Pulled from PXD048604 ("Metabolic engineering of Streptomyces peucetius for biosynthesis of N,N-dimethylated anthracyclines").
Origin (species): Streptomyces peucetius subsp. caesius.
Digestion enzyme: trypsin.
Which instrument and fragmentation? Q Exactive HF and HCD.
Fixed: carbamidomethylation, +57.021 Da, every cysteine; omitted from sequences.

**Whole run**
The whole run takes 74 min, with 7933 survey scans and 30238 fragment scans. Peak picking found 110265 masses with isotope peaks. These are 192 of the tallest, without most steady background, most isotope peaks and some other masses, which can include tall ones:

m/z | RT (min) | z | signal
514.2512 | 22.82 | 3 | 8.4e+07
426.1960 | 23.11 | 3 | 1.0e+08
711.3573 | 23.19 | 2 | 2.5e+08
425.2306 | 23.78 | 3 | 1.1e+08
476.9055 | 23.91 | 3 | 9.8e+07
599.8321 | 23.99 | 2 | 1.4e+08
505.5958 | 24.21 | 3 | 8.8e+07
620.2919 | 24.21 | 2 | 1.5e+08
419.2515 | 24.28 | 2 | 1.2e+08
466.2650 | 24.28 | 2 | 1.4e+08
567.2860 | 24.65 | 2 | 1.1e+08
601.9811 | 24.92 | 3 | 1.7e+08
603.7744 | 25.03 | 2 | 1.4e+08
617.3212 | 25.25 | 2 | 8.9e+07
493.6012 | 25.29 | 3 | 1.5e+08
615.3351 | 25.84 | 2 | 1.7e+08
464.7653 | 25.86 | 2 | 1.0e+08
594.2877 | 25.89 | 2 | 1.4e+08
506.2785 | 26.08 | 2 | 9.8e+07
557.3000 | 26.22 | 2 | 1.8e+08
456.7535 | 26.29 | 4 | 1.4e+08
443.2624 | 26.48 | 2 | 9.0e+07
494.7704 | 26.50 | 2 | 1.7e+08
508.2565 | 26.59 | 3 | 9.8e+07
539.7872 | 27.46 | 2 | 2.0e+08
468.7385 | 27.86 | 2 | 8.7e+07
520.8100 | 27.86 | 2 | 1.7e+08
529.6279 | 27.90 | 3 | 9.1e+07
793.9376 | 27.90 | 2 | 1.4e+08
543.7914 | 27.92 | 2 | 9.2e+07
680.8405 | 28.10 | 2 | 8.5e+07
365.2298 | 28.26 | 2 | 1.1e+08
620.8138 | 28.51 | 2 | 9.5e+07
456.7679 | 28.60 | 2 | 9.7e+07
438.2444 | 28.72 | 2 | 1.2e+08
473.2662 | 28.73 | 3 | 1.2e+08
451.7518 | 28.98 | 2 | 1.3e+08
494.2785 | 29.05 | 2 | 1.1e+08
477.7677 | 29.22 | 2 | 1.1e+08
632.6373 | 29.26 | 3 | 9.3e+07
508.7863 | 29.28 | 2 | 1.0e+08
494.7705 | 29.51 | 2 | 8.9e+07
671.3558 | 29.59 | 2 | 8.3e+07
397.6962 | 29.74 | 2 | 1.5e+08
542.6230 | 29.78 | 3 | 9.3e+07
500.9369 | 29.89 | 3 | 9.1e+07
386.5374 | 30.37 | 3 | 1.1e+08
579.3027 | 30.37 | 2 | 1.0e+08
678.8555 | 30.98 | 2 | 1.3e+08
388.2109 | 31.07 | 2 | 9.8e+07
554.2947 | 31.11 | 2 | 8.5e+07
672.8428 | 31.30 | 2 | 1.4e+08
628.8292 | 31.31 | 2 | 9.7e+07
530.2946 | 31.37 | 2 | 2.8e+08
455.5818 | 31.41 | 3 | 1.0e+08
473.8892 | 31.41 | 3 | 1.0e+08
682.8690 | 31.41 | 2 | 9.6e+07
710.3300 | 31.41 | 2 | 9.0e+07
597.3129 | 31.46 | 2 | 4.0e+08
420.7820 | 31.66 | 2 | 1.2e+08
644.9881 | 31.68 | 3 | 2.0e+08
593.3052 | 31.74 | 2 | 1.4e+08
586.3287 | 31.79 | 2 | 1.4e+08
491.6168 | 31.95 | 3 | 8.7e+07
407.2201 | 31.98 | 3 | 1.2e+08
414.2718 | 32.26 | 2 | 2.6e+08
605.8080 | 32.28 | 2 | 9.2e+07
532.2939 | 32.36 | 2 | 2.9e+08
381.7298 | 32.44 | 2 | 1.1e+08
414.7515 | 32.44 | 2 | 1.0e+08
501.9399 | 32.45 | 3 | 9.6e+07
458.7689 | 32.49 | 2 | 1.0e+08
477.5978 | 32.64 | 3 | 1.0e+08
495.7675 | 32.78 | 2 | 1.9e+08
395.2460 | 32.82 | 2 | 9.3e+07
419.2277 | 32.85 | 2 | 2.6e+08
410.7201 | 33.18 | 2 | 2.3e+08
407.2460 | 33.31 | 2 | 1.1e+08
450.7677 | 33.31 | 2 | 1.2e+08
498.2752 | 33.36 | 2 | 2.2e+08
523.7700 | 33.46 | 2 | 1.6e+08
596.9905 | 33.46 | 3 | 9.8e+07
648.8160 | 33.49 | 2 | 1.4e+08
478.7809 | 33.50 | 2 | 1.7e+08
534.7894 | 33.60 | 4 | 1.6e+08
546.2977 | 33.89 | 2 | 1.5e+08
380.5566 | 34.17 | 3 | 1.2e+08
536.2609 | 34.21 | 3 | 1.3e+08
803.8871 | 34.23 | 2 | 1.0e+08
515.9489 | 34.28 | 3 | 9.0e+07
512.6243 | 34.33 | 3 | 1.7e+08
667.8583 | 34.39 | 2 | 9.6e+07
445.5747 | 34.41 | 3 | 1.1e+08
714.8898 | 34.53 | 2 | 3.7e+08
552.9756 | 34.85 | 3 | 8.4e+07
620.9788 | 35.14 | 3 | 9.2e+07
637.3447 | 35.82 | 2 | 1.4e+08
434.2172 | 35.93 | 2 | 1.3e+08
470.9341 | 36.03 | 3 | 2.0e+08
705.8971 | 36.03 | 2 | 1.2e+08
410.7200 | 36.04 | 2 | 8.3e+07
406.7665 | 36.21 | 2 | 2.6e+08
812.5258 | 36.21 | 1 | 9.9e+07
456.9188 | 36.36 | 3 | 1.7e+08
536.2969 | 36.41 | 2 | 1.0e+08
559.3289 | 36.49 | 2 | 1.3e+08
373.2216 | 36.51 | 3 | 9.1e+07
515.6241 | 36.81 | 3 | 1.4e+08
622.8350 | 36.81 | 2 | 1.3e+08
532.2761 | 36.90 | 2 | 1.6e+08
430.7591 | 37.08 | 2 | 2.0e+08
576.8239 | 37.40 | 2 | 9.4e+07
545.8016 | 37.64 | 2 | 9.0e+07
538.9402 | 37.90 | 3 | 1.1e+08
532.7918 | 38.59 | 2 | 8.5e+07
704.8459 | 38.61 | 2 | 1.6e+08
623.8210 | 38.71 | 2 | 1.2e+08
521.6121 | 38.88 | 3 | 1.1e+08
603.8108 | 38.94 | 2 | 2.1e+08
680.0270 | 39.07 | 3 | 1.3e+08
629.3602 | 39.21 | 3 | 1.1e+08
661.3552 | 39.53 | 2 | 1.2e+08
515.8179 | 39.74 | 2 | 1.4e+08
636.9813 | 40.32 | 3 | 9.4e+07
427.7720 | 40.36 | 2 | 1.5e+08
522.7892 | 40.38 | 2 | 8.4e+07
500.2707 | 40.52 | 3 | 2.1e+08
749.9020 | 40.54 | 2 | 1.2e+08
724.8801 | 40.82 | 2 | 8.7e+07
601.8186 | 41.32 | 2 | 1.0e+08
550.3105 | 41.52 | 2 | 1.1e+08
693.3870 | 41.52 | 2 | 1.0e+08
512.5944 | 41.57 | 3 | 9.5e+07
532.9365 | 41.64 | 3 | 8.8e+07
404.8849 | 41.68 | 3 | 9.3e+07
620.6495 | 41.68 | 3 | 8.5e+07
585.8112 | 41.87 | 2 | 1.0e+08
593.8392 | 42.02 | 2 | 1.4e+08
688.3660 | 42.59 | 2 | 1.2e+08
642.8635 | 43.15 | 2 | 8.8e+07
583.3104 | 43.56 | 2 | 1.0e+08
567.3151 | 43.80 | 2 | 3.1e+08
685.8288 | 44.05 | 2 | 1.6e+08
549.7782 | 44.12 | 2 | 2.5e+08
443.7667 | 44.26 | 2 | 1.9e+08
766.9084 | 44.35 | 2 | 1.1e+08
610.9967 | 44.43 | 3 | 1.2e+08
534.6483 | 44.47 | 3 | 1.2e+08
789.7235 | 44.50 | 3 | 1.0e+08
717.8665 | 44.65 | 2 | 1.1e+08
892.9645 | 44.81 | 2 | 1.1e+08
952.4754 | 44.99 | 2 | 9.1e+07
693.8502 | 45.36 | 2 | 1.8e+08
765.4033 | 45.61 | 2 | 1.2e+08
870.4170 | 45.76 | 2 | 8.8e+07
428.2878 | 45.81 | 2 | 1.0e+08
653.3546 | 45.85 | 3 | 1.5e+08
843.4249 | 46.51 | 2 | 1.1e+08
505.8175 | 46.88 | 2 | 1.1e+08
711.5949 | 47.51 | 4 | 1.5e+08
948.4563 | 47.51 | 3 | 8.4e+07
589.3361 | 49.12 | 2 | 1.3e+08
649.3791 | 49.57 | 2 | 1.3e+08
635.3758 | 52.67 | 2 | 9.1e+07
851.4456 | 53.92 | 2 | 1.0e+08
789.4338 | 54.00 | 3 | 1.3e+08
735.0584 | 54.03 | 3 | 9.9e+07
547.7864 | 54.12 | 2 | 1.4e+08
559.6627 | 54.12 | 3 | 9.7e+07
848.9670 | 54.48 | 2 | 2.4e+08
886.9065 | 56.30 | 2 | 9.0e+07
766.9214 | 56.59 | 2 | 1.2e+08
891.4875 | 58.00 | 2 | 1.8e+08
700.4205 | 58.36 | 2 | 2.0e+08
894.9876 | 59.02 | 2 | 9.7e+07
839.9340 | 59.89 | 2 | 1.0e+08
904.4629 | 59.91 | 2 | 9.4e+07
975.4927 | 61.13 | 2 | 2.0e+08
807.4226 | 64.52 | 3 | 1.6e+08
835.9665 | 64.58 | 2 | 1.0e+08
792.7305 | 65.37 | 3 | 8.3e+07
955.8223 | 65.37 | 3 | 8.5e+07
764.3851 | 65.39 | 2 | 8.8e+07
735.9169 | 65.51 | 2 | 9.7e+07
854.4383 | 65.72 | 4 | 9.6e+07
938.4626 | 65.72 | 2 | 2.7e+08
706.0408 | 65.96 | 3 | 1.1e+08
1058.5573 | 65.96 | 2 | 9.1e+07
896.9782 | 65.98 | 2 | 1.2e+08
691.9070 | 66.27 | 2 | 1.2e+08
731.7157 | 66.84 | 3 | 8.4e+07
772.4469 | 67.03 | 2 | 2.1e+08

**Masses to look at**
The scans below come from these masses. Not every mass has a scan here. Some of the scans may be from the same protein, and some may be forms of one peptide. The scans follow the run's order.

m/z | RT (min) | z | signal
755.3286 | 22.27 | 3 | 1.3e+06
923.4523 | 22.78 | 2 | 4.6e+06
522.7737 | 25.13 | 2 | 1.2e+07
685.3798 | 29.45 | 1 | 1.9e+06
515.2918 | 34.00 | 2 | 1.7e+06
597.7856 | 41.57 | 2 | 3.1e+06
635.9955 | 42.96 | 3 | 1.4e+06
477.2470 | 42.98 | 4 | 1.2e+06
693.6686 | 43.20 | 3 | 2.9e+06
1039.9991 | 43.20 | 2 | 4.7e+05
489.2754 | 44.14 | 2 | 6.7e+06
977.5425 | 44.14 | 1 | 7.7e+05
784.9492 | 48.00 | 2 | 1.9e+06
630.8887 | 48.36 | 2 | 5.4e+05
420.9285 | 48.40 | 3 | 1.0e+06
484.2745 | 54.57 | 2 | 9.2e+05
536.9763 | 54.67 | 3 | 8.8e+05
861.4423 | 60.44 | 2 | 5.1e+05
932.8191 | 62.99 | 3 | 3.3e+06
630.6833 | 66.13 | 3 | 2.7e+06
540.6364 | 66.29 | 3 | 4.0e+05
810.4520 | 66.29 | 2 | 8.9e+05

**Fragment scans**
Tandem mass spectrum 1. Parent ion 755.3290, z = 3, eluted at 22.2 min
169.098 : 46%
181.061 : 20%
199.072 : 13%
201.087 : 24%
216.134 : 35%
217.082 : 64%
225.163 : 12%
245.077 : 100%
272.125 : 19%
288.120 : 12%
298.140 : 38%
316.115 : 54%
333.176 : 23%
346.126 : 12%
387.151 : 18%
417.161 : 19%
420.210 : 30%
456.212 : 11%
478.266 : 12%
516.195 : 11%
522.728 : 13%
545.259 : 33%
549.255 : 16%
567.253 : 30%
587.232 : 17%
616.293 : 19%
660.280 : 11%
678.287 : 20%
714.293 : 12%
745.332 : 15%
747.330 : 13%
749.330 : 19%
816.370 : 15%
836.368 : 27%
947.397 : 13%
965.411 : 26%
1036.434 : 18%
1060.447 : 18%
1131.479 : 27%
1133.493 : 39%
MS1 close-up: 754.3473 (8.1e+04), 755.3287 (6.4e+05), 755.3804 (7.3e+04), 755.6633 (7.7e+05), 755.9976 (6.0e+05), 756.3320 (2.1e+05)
Candidate: DEAAEAKSEEAPAESAEESKDA
Match confidence: confident
Runners-up: -
Identified fragments:
333.176	y3
420.210	y4
549.255	y5
678.287	y6
749.330	y7
836.368	y8
965.411	y9
1036.434	y10
1133.493	y11
567.253	y11^2
245.077	b2
316.115	b3
387.151	b4
516.195	b5
587.232	b6
1060.447	b10
1131.479	b11
660.280	y6-H2O
947.397	y9-H2O
217.082	a2
288.120	a3
169.098	int. AP
201.087	int. EA
216.134	int. KS
272.125	int. EAA
298.140	int. EAP
346.126	int. SEE
417.161	int. SEEA
456.212	int. PAESA

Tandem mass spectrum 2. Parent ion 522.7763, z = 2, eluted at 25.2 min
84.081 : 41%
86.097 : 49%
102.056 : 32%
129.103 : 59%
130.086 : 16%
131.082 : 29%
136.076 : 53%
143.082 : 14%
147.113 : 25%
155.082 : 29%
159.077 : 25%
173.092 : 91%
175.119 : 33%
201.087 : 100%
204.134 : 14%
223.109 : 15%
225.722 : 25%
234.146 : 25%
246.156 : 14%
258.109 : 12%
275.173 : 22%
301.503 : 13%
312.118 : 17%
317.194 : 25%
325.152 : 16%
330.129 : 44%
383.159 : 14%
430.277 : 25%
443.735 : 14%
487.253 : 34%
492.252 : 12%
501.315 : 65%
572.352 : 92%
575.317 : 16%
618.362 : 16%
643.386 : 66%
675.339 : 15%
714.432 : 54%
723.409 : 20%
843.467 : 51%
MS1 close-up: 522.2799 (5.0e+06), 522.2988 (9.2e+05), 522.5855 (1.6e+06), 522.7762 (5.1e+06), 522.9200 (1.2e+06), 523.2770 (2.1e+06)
Candidate: AEEAAAAIAAR isolated at M+1
Match confidence: probable
Runners-up: -
Identified fragments:
175.119	y1
246.156	y2
317.194	y3
430.277	y4
501.315	y5
572.352	y6
643.386	y7
714.432	y8
843.467	y9
201.087	b2
330.129	b3
312.118	b3-H2O
383.159	b4-H2O
173.092	a2
143.082	int. AA
86.097	imm(L/I)
102.056	imm(E)

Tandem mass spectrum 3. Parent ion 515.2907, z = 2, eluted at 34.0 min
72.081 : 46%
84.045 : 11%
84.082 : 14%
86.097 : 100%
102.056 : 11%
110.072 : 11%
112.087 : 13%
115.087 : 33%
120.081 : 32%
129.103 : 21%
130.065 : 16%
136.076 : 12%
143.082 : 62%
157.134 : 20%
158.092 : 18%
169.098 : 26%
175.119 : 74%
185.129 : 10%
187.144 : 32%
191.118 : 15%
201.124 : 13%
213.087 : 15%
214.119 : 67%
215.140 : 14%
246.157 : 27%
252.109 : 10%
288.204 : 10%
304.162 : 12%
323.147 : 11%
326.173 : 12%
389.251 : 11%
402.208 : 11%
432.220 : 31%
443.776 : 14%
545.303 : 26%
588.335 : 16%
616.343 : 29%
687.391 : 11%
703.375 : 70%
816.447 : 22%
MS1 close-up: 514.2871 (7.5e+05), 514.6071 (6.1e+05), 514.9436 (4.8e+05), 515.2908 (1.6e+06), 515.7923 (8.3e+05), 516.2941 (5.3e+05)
Candidate: AAALSALGEAR
Match confidence: confident
Runners-up: -
Source protein: Pantothenate synthetase (panC, A0ABY6I9I8)
Identified fragments:
175.119	y1
246.157	y2
432.220	y4
545.303	y5
616.343	y6
703.375	y7
143.082	b2
214.119	b3
158.092	y1-NH3
115.087	a2
157.134	int. AL-CO
185.129	int. AL
201.124	int. LS
84.045	imm(E-H2O)
86.097	imm(L/I)
102.056	imm(E)
112.087	imm(R-NH3)

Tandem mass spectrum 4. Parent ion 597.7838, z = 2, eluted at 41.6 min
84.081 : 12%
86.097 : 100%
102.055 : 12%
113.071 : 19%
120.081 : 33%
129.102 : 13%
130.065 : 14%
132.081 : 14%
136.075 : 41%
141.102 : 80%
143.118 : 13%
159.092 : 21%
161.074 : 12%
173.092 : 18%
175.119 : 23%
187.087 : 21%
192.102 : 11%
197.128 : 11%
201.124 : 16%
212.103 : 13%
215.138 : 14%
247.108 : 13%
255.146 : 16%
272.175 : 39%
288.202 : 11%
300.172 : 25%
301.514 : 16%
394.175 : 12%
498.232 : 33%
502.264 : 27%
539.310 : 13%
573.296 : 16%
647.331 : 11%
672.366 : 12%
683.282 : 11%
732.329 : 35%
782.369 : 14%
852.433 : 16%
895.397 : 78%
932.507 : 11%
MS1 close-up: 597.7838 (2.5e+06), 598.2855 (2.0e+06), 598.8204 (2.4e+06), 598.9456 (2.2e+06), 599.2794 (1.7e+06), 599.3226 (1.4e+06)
Candidate: LWYSGSYYR
Match confidence: probable
Runners-up: -
Source protein: Histidine--tRNA ligase (hisS, A0ABY6I290)
Identified fragments:
175.119	y1
732.329	y6
895.397	y7
300.172	b2
272.175	a2
86.097	imm(L/I)
136.075	imm(Y)
159.092	imm(W)

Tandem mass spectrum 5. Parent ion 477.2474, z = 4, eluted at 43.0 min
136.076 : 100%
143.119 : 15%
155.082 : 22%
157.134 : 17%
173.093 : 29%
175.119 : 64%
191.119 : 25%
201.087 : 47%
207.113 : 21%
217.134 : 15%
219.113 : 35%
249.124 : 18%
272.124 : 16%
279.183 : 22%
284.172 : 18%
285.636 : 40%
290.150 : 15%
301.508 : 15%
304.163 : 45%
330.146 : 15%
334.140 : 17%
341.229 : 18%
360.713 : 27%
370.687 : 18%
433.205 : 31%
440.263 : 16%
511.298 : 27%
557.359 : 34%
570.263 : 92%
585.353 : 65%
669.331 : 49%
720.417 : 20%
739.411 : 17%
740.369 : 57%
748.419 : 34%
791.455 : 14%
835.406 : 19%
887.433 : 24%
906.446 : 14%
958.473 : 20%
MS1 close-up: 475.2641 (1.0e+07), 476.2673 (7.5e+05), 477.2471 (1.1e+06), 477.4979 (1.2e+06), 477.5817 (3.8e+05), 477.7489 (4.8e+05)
Candidate: IARPFYAEAFAVHEER
Match confidence: confident
Runners-up: -
Identified fragments:
175.119	y1
304.163	y2
433.205	y3
570.263	y4
285.636	y4^2
669.331	y5
740.369	y6
370.687	y6^2
887.433	y7
958.473	y8
341.229	b3
585.353	b5
748.419	b6
284.172	b5-H2O^2
157.134	a2
557.359	a5
720.417	a6
173.093	int. AE-CO
191.119	int. AF-CO
201.087	int. AE
219.113	int. AF
272.124	int. AEA
290.150	int. AFA
136.076	imm(Y)

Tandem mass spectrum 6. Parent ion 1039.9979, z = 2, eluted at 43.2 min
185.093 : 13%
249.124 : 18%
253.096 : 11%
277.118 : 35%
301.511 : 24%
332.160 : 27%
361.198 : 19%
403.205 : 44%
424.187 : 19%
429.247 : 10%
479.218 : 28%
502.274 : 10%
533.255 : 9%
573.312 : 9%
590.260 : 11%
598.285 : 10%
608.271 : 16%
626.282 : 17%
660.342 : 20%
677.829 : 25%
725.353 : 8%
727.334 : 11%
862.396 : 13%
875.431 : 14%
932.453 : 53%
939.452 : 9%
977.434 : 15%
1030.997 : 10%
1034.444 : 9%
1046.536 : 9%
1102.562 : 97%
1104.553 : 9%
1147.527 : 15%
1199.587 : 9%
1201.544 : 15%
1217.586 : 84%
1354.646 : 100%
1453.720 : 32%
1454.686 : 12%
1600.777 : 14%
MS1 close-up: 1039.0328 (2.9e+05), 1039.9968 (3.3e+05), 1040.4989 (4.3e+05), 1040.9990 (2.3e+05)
Candidate: TTFEFVHDGLGSQSAVGGGGR
Match confidence: confident
Runners-up: -
Source protein: Histidine--tRNA ligase (hisS, A0ABY6I290)
Identified fragments:
403.205	y5
502.274	y6
573.312	y7
660.342	y8
875.431	y10
932.453	y11
1102.562	y13
1217.586	y14
1354.646	y15
677.829	y15^2
1453.720	y16
1600.777	y17
479.218	b4
626.282	b5
725.353	b6
862.396	b7
977.434	b8
1034.444	b9
1147.527	b10
1199.587	y14-H2O
185.093	b2-H2O
332.160	b3-H2O
608.271	b5-H2O
598.285	a5
1030.997	precursor-H2O^2
249.124	int. TF
277.118	int. FE
424.187	int. FEF

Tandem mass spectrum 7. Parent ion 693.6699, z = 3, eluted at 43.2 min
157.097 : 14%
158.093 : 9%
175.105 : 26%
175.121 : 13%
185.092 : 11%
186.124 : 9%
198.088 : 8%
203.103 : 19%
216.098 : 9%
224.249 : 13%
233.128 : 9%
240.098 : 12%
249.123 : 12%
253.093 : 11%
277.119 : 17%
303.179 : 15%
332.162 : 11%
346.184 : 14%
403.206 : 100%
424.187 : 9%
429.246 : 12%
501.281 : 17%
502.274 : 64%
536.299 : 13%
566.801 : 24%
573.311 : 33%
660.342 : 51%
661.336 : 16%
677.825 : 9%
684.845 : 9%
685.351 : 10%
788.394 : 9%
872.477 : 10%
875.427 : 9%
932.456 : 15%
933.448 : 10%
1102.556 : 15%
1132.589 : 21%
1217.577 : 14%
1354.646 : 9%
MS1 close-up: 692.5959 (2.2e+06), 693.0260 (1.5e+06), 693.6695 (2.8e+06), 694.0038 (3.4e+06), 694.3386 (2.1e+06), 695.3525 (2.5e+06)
The same neutral mass as scan 6, in a different charge state and at about the same time. Shared peaks include that scan's y7, y8, y10, y11, y13, y14, y15 and y15^2.
Candidate: TTFEFVHDGLGSQSAVGGGGR
Match confidence: confident
Runners-up: -
Source protein: Histidine--tRNA ligase (hisS, A0ABY6I290)
Identified fragments:
175.121	y1
346.184	y4
403.206	y5
502.274	y6
573.311	y7
660.342	y8
788.394	y9
875.427	y10
932.456	y11
1102.556	y13
1217.577	y14
1354.646	y15
677.825	y15^2
203.103	b2
158.093	y1-NH3
185.092	b2-H2O
332.162	b3-H2O
175.105	a2
157.097	int. VG
198.088	int. SQ-H2O
216.098	int. SQ
249.123	int. TF
253.093	int. HD
277.119	int. FE
424.187	int. FEF

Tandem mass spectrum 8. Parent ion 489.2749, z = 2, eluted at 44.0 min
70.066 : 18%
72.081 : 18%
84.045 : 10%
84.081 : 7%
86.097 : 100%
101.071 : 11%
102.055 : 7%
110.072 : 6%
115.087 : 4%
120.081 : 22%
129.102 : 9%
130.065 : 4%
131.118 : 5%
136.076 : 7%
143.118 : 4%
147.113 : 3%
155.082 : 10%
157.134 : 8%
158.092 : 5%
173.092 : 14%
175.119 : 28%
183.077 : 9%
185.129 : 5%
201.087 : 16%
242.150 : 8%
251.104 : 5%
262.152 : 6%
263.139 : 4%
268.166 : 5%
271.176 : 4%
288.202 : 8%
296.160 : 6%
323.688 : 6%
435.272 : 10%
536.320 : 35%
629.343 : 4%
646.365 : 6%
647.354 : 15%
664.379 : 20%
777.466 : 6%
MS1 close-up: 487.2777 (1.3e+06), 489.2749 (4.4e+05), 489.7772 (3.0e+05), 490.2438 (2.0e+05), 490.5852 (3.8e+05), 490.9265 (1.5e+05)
Candidate: EALQTFLR
Match confidence: confident
Runners-up: -
Source protein: Histidine--tRNA ligase (hisS, A0ABY6I290)
Identified fragments:
175.119	y1
288.202	y2
435.272	y3
536.320	y4
664.379	y5
777.466	y6
201.087	b2
158.092	y1-NH3
271.176	y2-NH3
646.365	y5-H2O
647.354	y5-NH3
323.688	y5-H2O^2
183.077	b2-H2O
296.160	b3-H2O
102.055	a1
173.092	a2
157.134	int. AL-CO
185.129	int. AL
242.150	int. LQ
84.045	imm(E-H2O)
86.097	imm(L/I)
101.071	imm(Q)
120.081	imm(F)

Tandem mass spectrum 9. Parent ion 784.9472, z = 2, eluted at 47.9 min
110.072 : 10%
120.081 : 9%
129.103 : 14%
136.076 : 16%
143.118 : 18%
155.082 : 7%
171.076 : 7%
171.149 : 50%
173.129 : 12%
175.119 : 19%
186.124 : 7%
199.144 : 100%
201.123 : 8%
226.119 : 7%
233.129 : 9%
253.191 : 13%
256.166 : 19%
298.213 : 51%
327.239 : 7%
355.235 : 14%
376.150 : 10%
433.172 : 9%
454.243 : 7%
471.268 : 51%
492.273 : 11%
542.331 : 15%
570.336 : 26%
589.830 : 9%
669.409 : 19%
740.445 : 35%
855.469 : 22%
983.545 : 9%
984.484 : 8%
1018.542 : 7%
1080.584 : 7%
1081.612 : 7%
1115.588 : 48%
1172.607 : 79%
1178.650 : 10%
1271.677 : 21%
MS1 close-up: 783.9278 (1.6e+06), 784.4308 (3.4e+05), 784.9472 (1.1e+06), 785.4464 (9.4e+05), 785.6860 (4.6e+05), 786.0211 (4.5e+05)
Candidate: VVVVGPYDAVVPAGAR
Match confidence: confident
Runners-up: -
Identified fragments:
175.119	y1
471.268	y5
570.336	y6
669.409	y7
740.445	y8
855.469	y9
1018.542	y10
1115.588	y11
1172.607	y12
1271.677	y13
199.144	b2
298.213	b3
454.243	y5-NH3
171.149	a2
155.082	int. GP
226.119	int. PAG
256.166	int. VVG
355.235	int. VVVG
376.150	int. PYD
433.172	int. GPYD
136.076	imm(Y)

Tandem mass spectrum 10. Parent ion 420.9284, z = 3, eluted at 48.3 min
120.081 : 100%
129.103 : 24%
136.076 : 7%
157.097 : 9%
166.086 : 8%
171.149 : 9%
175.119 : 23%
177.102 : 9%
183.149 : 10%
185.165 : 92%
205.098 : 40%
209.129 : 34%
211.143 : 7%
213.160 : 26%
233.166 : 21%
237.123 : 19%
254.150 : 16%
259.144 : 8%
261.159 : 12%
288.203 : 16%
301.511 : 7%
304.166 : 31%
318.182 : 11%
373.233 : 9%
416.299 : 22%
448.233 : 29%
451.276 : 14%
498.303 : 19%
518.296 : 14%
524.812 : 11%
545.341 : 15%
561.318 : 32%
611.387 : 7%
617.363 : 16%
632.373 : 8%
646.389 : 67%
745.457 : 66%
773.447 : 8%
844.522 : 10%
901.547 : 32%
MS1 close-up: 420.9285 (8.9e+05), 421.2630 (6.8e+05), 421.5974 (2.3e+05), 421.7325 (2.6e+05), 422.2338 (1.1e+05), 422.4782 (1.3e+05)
Candidate: VLFGVVTELRK
Match confidence: confident
Runners-up: -
Source protein: Histidine--tRNA ligase (hisS, A0ABY6I290)
Identified fragments:
416.299	y3
545.341	y4
646.389	y5
745.457	y6
373.233	y6^2
844.522	y7
901.547	y8
451.276	y8^2
524.812	y9^2
213.160	b2
129.103	y1-H2O
498.303	b5-H2O
185.165	a2
157.097	int. GV
177.102	int. FG-CO
205.098	int. FG
233.166	int. LF-CO
261.159	int. LF
304.166	int. FGV
318.182	int. LFG
120.081	imm(F)

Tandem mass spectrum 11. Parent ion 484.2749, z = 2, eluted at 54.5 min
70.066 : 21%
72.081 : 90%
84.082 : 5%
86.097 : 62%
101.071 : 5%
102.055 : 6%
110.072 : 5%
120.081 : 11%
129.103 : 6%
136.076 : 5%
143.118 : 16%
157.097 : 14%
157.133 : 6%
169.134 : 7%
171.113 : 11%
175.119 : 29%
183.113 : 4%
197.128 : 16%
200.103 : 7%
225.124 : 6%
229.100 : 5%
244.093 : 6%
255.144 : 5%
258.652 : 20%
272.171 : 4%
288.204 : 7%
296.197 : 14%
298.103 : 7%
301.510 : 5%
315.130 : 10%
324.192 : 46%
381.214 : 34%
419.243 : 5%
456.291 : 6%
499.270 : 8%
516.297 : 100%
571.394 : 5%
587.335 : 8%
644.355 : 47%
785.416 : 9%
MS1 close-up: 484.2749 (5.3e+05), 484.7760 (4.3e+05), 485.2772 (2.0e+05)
Candidate: [Gln->pyro-Glu]-QLVGAPMLR
Match confidence: confident
Runners-up: -
Source protein: Histidine--tRNA ligase (hisS, A0ABY6I290)
Identified fragments:
175.119	y1
288.204	y2
419.243	y3
516.297	y4
258.652	y4^2
587.335	y5
644.355	y6
225.124	b2
324.192	b3
381.214	b4
499.270	y4-NH3
197.128	a2
296.197	a3
129.103	int. VG-CO
157.097	int. VG
229.100	int. PM
70.066	imm(P)
72.081	imm(V)
86.097	imm(L/I)
101.071	imm(Q)

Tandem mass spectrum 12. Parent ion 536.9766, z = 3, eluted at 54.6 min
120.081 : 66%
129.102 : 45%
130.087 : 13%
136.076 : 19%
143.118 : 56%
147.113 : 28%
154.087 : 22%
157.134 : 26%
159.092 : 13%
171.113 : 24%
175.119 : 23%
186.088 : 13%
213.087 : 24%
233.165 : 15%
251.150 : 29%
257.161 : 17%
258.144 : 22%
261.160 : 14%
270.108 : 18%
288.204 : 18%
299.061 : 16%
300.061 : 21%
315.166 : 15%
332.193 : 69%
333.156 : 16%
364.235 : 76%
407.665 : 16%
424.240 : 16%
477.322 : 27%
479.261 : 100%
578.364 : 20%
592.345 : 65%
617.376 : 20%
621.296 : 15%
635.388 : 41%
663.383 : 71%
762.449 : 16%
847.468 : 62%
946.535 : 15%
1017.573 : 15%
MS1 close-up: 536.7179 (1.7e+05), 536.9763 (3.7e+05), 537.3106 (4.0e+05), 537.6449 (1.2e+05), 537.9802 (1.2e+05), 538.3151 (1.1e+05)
Candidate: LLHLTGPDVALFGQK
Match confidence: confident
Runners-up: -
Source protein: Pantothenate synthetase (panC, A0ABY6I9I8)
Identified fragments:
147.113	y1
332.193	y3
479.261	y4
592.345	y5
663.383	y6
762.449	y7
364.235	b3
477.322	b4
578.364	b5
635.388	b6
847.468	b8
424.240	b8^2
946.535	b9
1017.573	b10
129.102	y1-H2O
130.087	y1-NH3
257.161	y2-H2O
258.144	y2-NH3
315.166	y3-NH3
617.376	b6-H2O
143.118	int. VA-CO
171.113	int. VA
186.088	int. GQ
213.087	int. PD
233.165	int. LF-CO
251.150	int. LH
261.160	int. LF
270.108	int. GPD
333.156	int. FGQ
120.081	imm(F)

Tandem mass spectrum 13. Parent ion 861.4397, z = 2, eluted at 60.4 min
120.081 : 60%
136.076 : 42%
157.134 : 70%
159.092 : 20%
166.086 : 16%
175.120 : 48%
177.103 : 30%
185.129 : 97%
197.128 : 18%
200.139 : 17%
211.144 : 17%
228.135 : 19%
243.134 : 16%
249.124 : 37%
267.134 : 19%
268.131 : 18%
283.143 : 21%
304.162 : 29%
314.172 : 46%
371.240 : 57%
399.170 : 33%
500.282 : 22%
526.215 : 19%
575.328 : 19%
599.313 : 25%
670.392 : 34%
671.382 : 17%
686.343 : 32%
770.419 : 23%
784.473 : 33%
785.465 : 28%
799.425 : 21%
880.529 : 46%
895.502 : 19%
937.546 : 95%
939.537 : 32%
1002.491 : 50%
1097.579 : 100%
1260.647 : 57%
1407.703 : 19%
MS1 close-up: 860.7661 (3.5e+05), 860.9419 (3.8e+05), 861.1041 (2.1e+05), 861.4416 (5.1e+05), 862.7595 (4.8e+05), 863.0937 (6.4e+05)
Candidate: ALEFYCGPLGLEPVR isolated at M+1
Match confidence: confident
Runners-up: -
Identified fragments:
175.120	y1
371.240	y3
500.282	y4
670.392	y6
880.529	y8
937.546	y9
1097.579	y10
1260.647	y11
1407.703	y12
185.129	b2
314.172	b3
157.134	a2
197.128	int. PV
211.144	int. PL
243.134	int. LE
120.081	imm(F)
136.076	imm(Y)

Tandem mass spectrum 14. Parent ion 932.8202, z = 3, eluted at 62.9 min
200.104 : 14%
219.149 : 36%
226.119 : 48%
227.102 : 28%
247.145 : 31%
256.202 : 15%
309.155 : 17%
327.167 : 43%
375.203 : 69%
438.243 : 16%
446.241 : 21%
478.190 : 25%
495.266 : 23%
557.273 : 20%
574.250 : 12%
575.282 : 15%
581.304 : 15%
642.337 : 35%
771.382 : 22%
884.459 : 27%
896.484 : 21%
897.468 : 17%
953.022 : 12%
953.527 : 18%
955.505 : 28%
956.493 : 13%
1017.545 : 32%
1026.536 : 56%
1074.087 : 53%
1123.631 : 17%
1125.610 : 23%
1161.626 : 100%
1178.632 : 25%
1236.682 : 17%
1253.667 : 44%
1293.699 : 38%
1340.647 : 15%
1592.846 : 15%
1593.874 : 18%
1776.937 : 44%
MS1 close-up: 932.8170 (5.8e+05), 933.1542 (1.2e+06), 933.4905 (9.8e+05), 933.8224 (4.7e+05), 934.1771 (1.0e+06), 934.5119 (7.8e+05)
Candidate: FVQAPQTFTPSPEIGAVAALEFGPHGK
Match confidence: confident
Runners-up: -
Identified fragments:
438.243	y4
495.266	y5
642.337	y6
771.382	y7
884.459	y8
955.505	y9
1026.536	y10
1125.610	y11
1253.667	y13
1592.846	y16
1776.937	y18
247.145	b2
375.203	b3
446.241	b4
1178.632	y12-H2O
219.149	a2
200.104	int. QA
226.119	int. PQ
227.102	int. PE
309.155	int. PQT-H2O
327.167	int. PQT
575.282	int. PQTFT

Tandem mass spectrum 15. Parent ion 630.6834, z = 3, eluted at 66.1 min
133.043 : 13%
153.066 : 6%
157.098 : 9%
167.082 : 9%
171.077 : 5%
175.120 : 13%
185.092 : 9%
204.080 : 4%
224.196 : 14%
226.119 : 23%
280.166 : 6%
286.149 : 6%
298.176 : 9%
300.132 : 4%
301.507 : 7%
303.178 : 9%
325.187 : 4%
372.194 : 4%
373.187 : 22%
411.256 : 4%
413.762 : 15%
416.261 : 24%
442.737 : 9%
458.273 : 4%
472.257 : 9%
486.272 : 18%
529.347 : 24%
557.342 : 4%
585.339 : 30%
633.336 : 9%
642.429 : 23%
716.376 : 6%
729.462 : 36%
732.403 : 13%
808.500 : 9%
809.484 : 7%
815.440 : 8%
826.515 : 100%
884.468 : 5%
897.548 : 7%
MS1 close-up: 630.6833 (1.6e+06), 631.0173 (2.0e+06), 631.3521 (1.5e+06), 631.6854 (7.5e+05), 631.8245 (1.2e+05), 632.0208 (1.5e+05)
Candidate: no confident match

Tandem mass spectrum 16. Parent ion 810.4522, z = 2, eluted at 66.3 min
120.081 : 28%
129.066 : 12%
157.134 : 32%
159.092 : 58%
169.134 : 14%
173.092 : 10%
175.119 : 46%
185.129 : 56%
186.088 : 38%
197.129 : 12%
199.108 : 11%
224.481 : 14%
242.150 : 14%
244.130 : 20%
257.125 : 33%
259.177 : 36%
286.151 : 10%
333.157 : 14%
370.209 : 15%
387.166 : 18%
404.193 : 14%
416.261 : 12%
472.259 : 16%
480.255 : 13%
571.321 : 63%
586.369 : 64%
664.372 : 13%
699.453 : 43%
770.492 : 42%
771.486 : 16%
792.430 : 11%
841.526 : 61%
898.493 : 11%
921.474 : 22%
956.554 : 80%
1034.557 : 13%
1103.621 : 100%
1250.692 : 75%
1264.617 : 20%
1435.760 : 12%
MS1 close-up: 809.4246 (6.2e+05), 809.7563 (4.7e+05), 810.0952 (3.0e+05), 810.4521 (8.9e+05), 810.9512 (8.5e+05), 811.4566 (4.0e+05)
Candidate: LAGQFFDAAIGLLQR
Match confidence: confident
Runners-up: -
Source protein: UPF0309 protein OGH68_15810 (OGH68_15810, A0ABY6IAM8)
Identified fragments:
175.119	y1
416.261	y3
586.369	y5
699.453	y6
770.492	y7
841.526	y8
956.554	y9
1103.621	y10
1250.692	y11
1435.760	y13
185.129	b2
242.150	b3
370.209	b4
286.151	y2-NH3
157.134	a2
129.066	int. AG
186.088	int. GQ
257.125	int. AGQ
333.157	int. GQF
404.193	int. AGQF
120.081	imm(F)

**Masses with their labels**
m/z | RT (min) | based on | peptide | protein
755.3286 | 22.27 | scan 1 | DEAAEAKSEEAPAESAEESKDA | -
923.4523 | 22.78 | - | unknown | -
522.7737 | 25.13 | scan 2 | AEEAAAAIAAR isolated at M+1 | -
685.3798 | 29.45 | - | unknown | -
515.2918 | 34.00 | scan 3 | AAALSALGEAR | panC
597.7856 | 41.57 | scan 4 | LWYSGSYYR | hisS
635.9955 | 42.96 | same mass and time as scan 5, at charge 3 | IARPFYAEAFAVHEER | -
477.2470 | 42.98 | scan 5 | IARPFYAEAFAVHEER | -
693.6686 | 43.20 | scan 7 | TTFEFVHDGLGSQSAVGGGGR | hisS
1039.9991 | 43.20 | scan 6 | TTFEFVHDGLGSQSAVGGGGR | hisS
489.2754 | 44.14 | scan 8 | EALQTFLR | hisS
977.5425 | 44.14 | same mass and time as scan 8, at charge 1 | EALQTFLR | hisS
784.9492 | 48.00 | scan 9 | VVVVGPYDAVVPAGAR | -
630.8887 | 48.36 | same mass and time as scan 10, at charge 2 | VLFGVVTELRK | hisS
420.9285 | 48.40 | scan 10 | VLFGVVTELRK | hisS
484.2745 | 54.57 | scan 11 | [Gln->pyro-Glu]-QLVGAPMLR | hisS
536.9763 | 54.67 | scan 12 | LLHLTGPDVALFGQK | panC
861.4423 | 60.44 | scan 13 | ALEFYCGPLGLEPVR isolated at M+1 | -
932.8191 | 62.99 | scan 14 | FVQAPQTFTPSPEIGAVAALEFGPHGK | -
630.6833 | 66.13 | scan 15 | unknown | -
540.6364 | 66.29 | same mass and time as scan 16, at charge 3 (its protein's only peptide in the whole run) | LAGQFFDAAIGLLQR | UPF0309 protein OGH68_15810 (A0ABY6IAM8) (rests on one peptide)
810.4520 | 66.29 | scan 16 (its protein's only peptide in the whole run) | LAGQFFDAAIGLLQR | UPF0309 protein OGH68_15810 (A0ABY6IAM8) (rests on one peptide)

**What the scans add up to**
- Scans 3 and 12: 2 peptides of Pantothenate synthetase (panC, A0ABY6I9I8). These scans cover residues 142-156 and 240-250 of its 369 residues.
- Scans 4, 6, 7, 8, 10 and 11: 5 peptides of Histidine--tRNA ligase (hisS, A0ABY6I290). These scans cover residues 106-114, 179-186, 216-224, 265-285 and 341-351 of its 420 residues.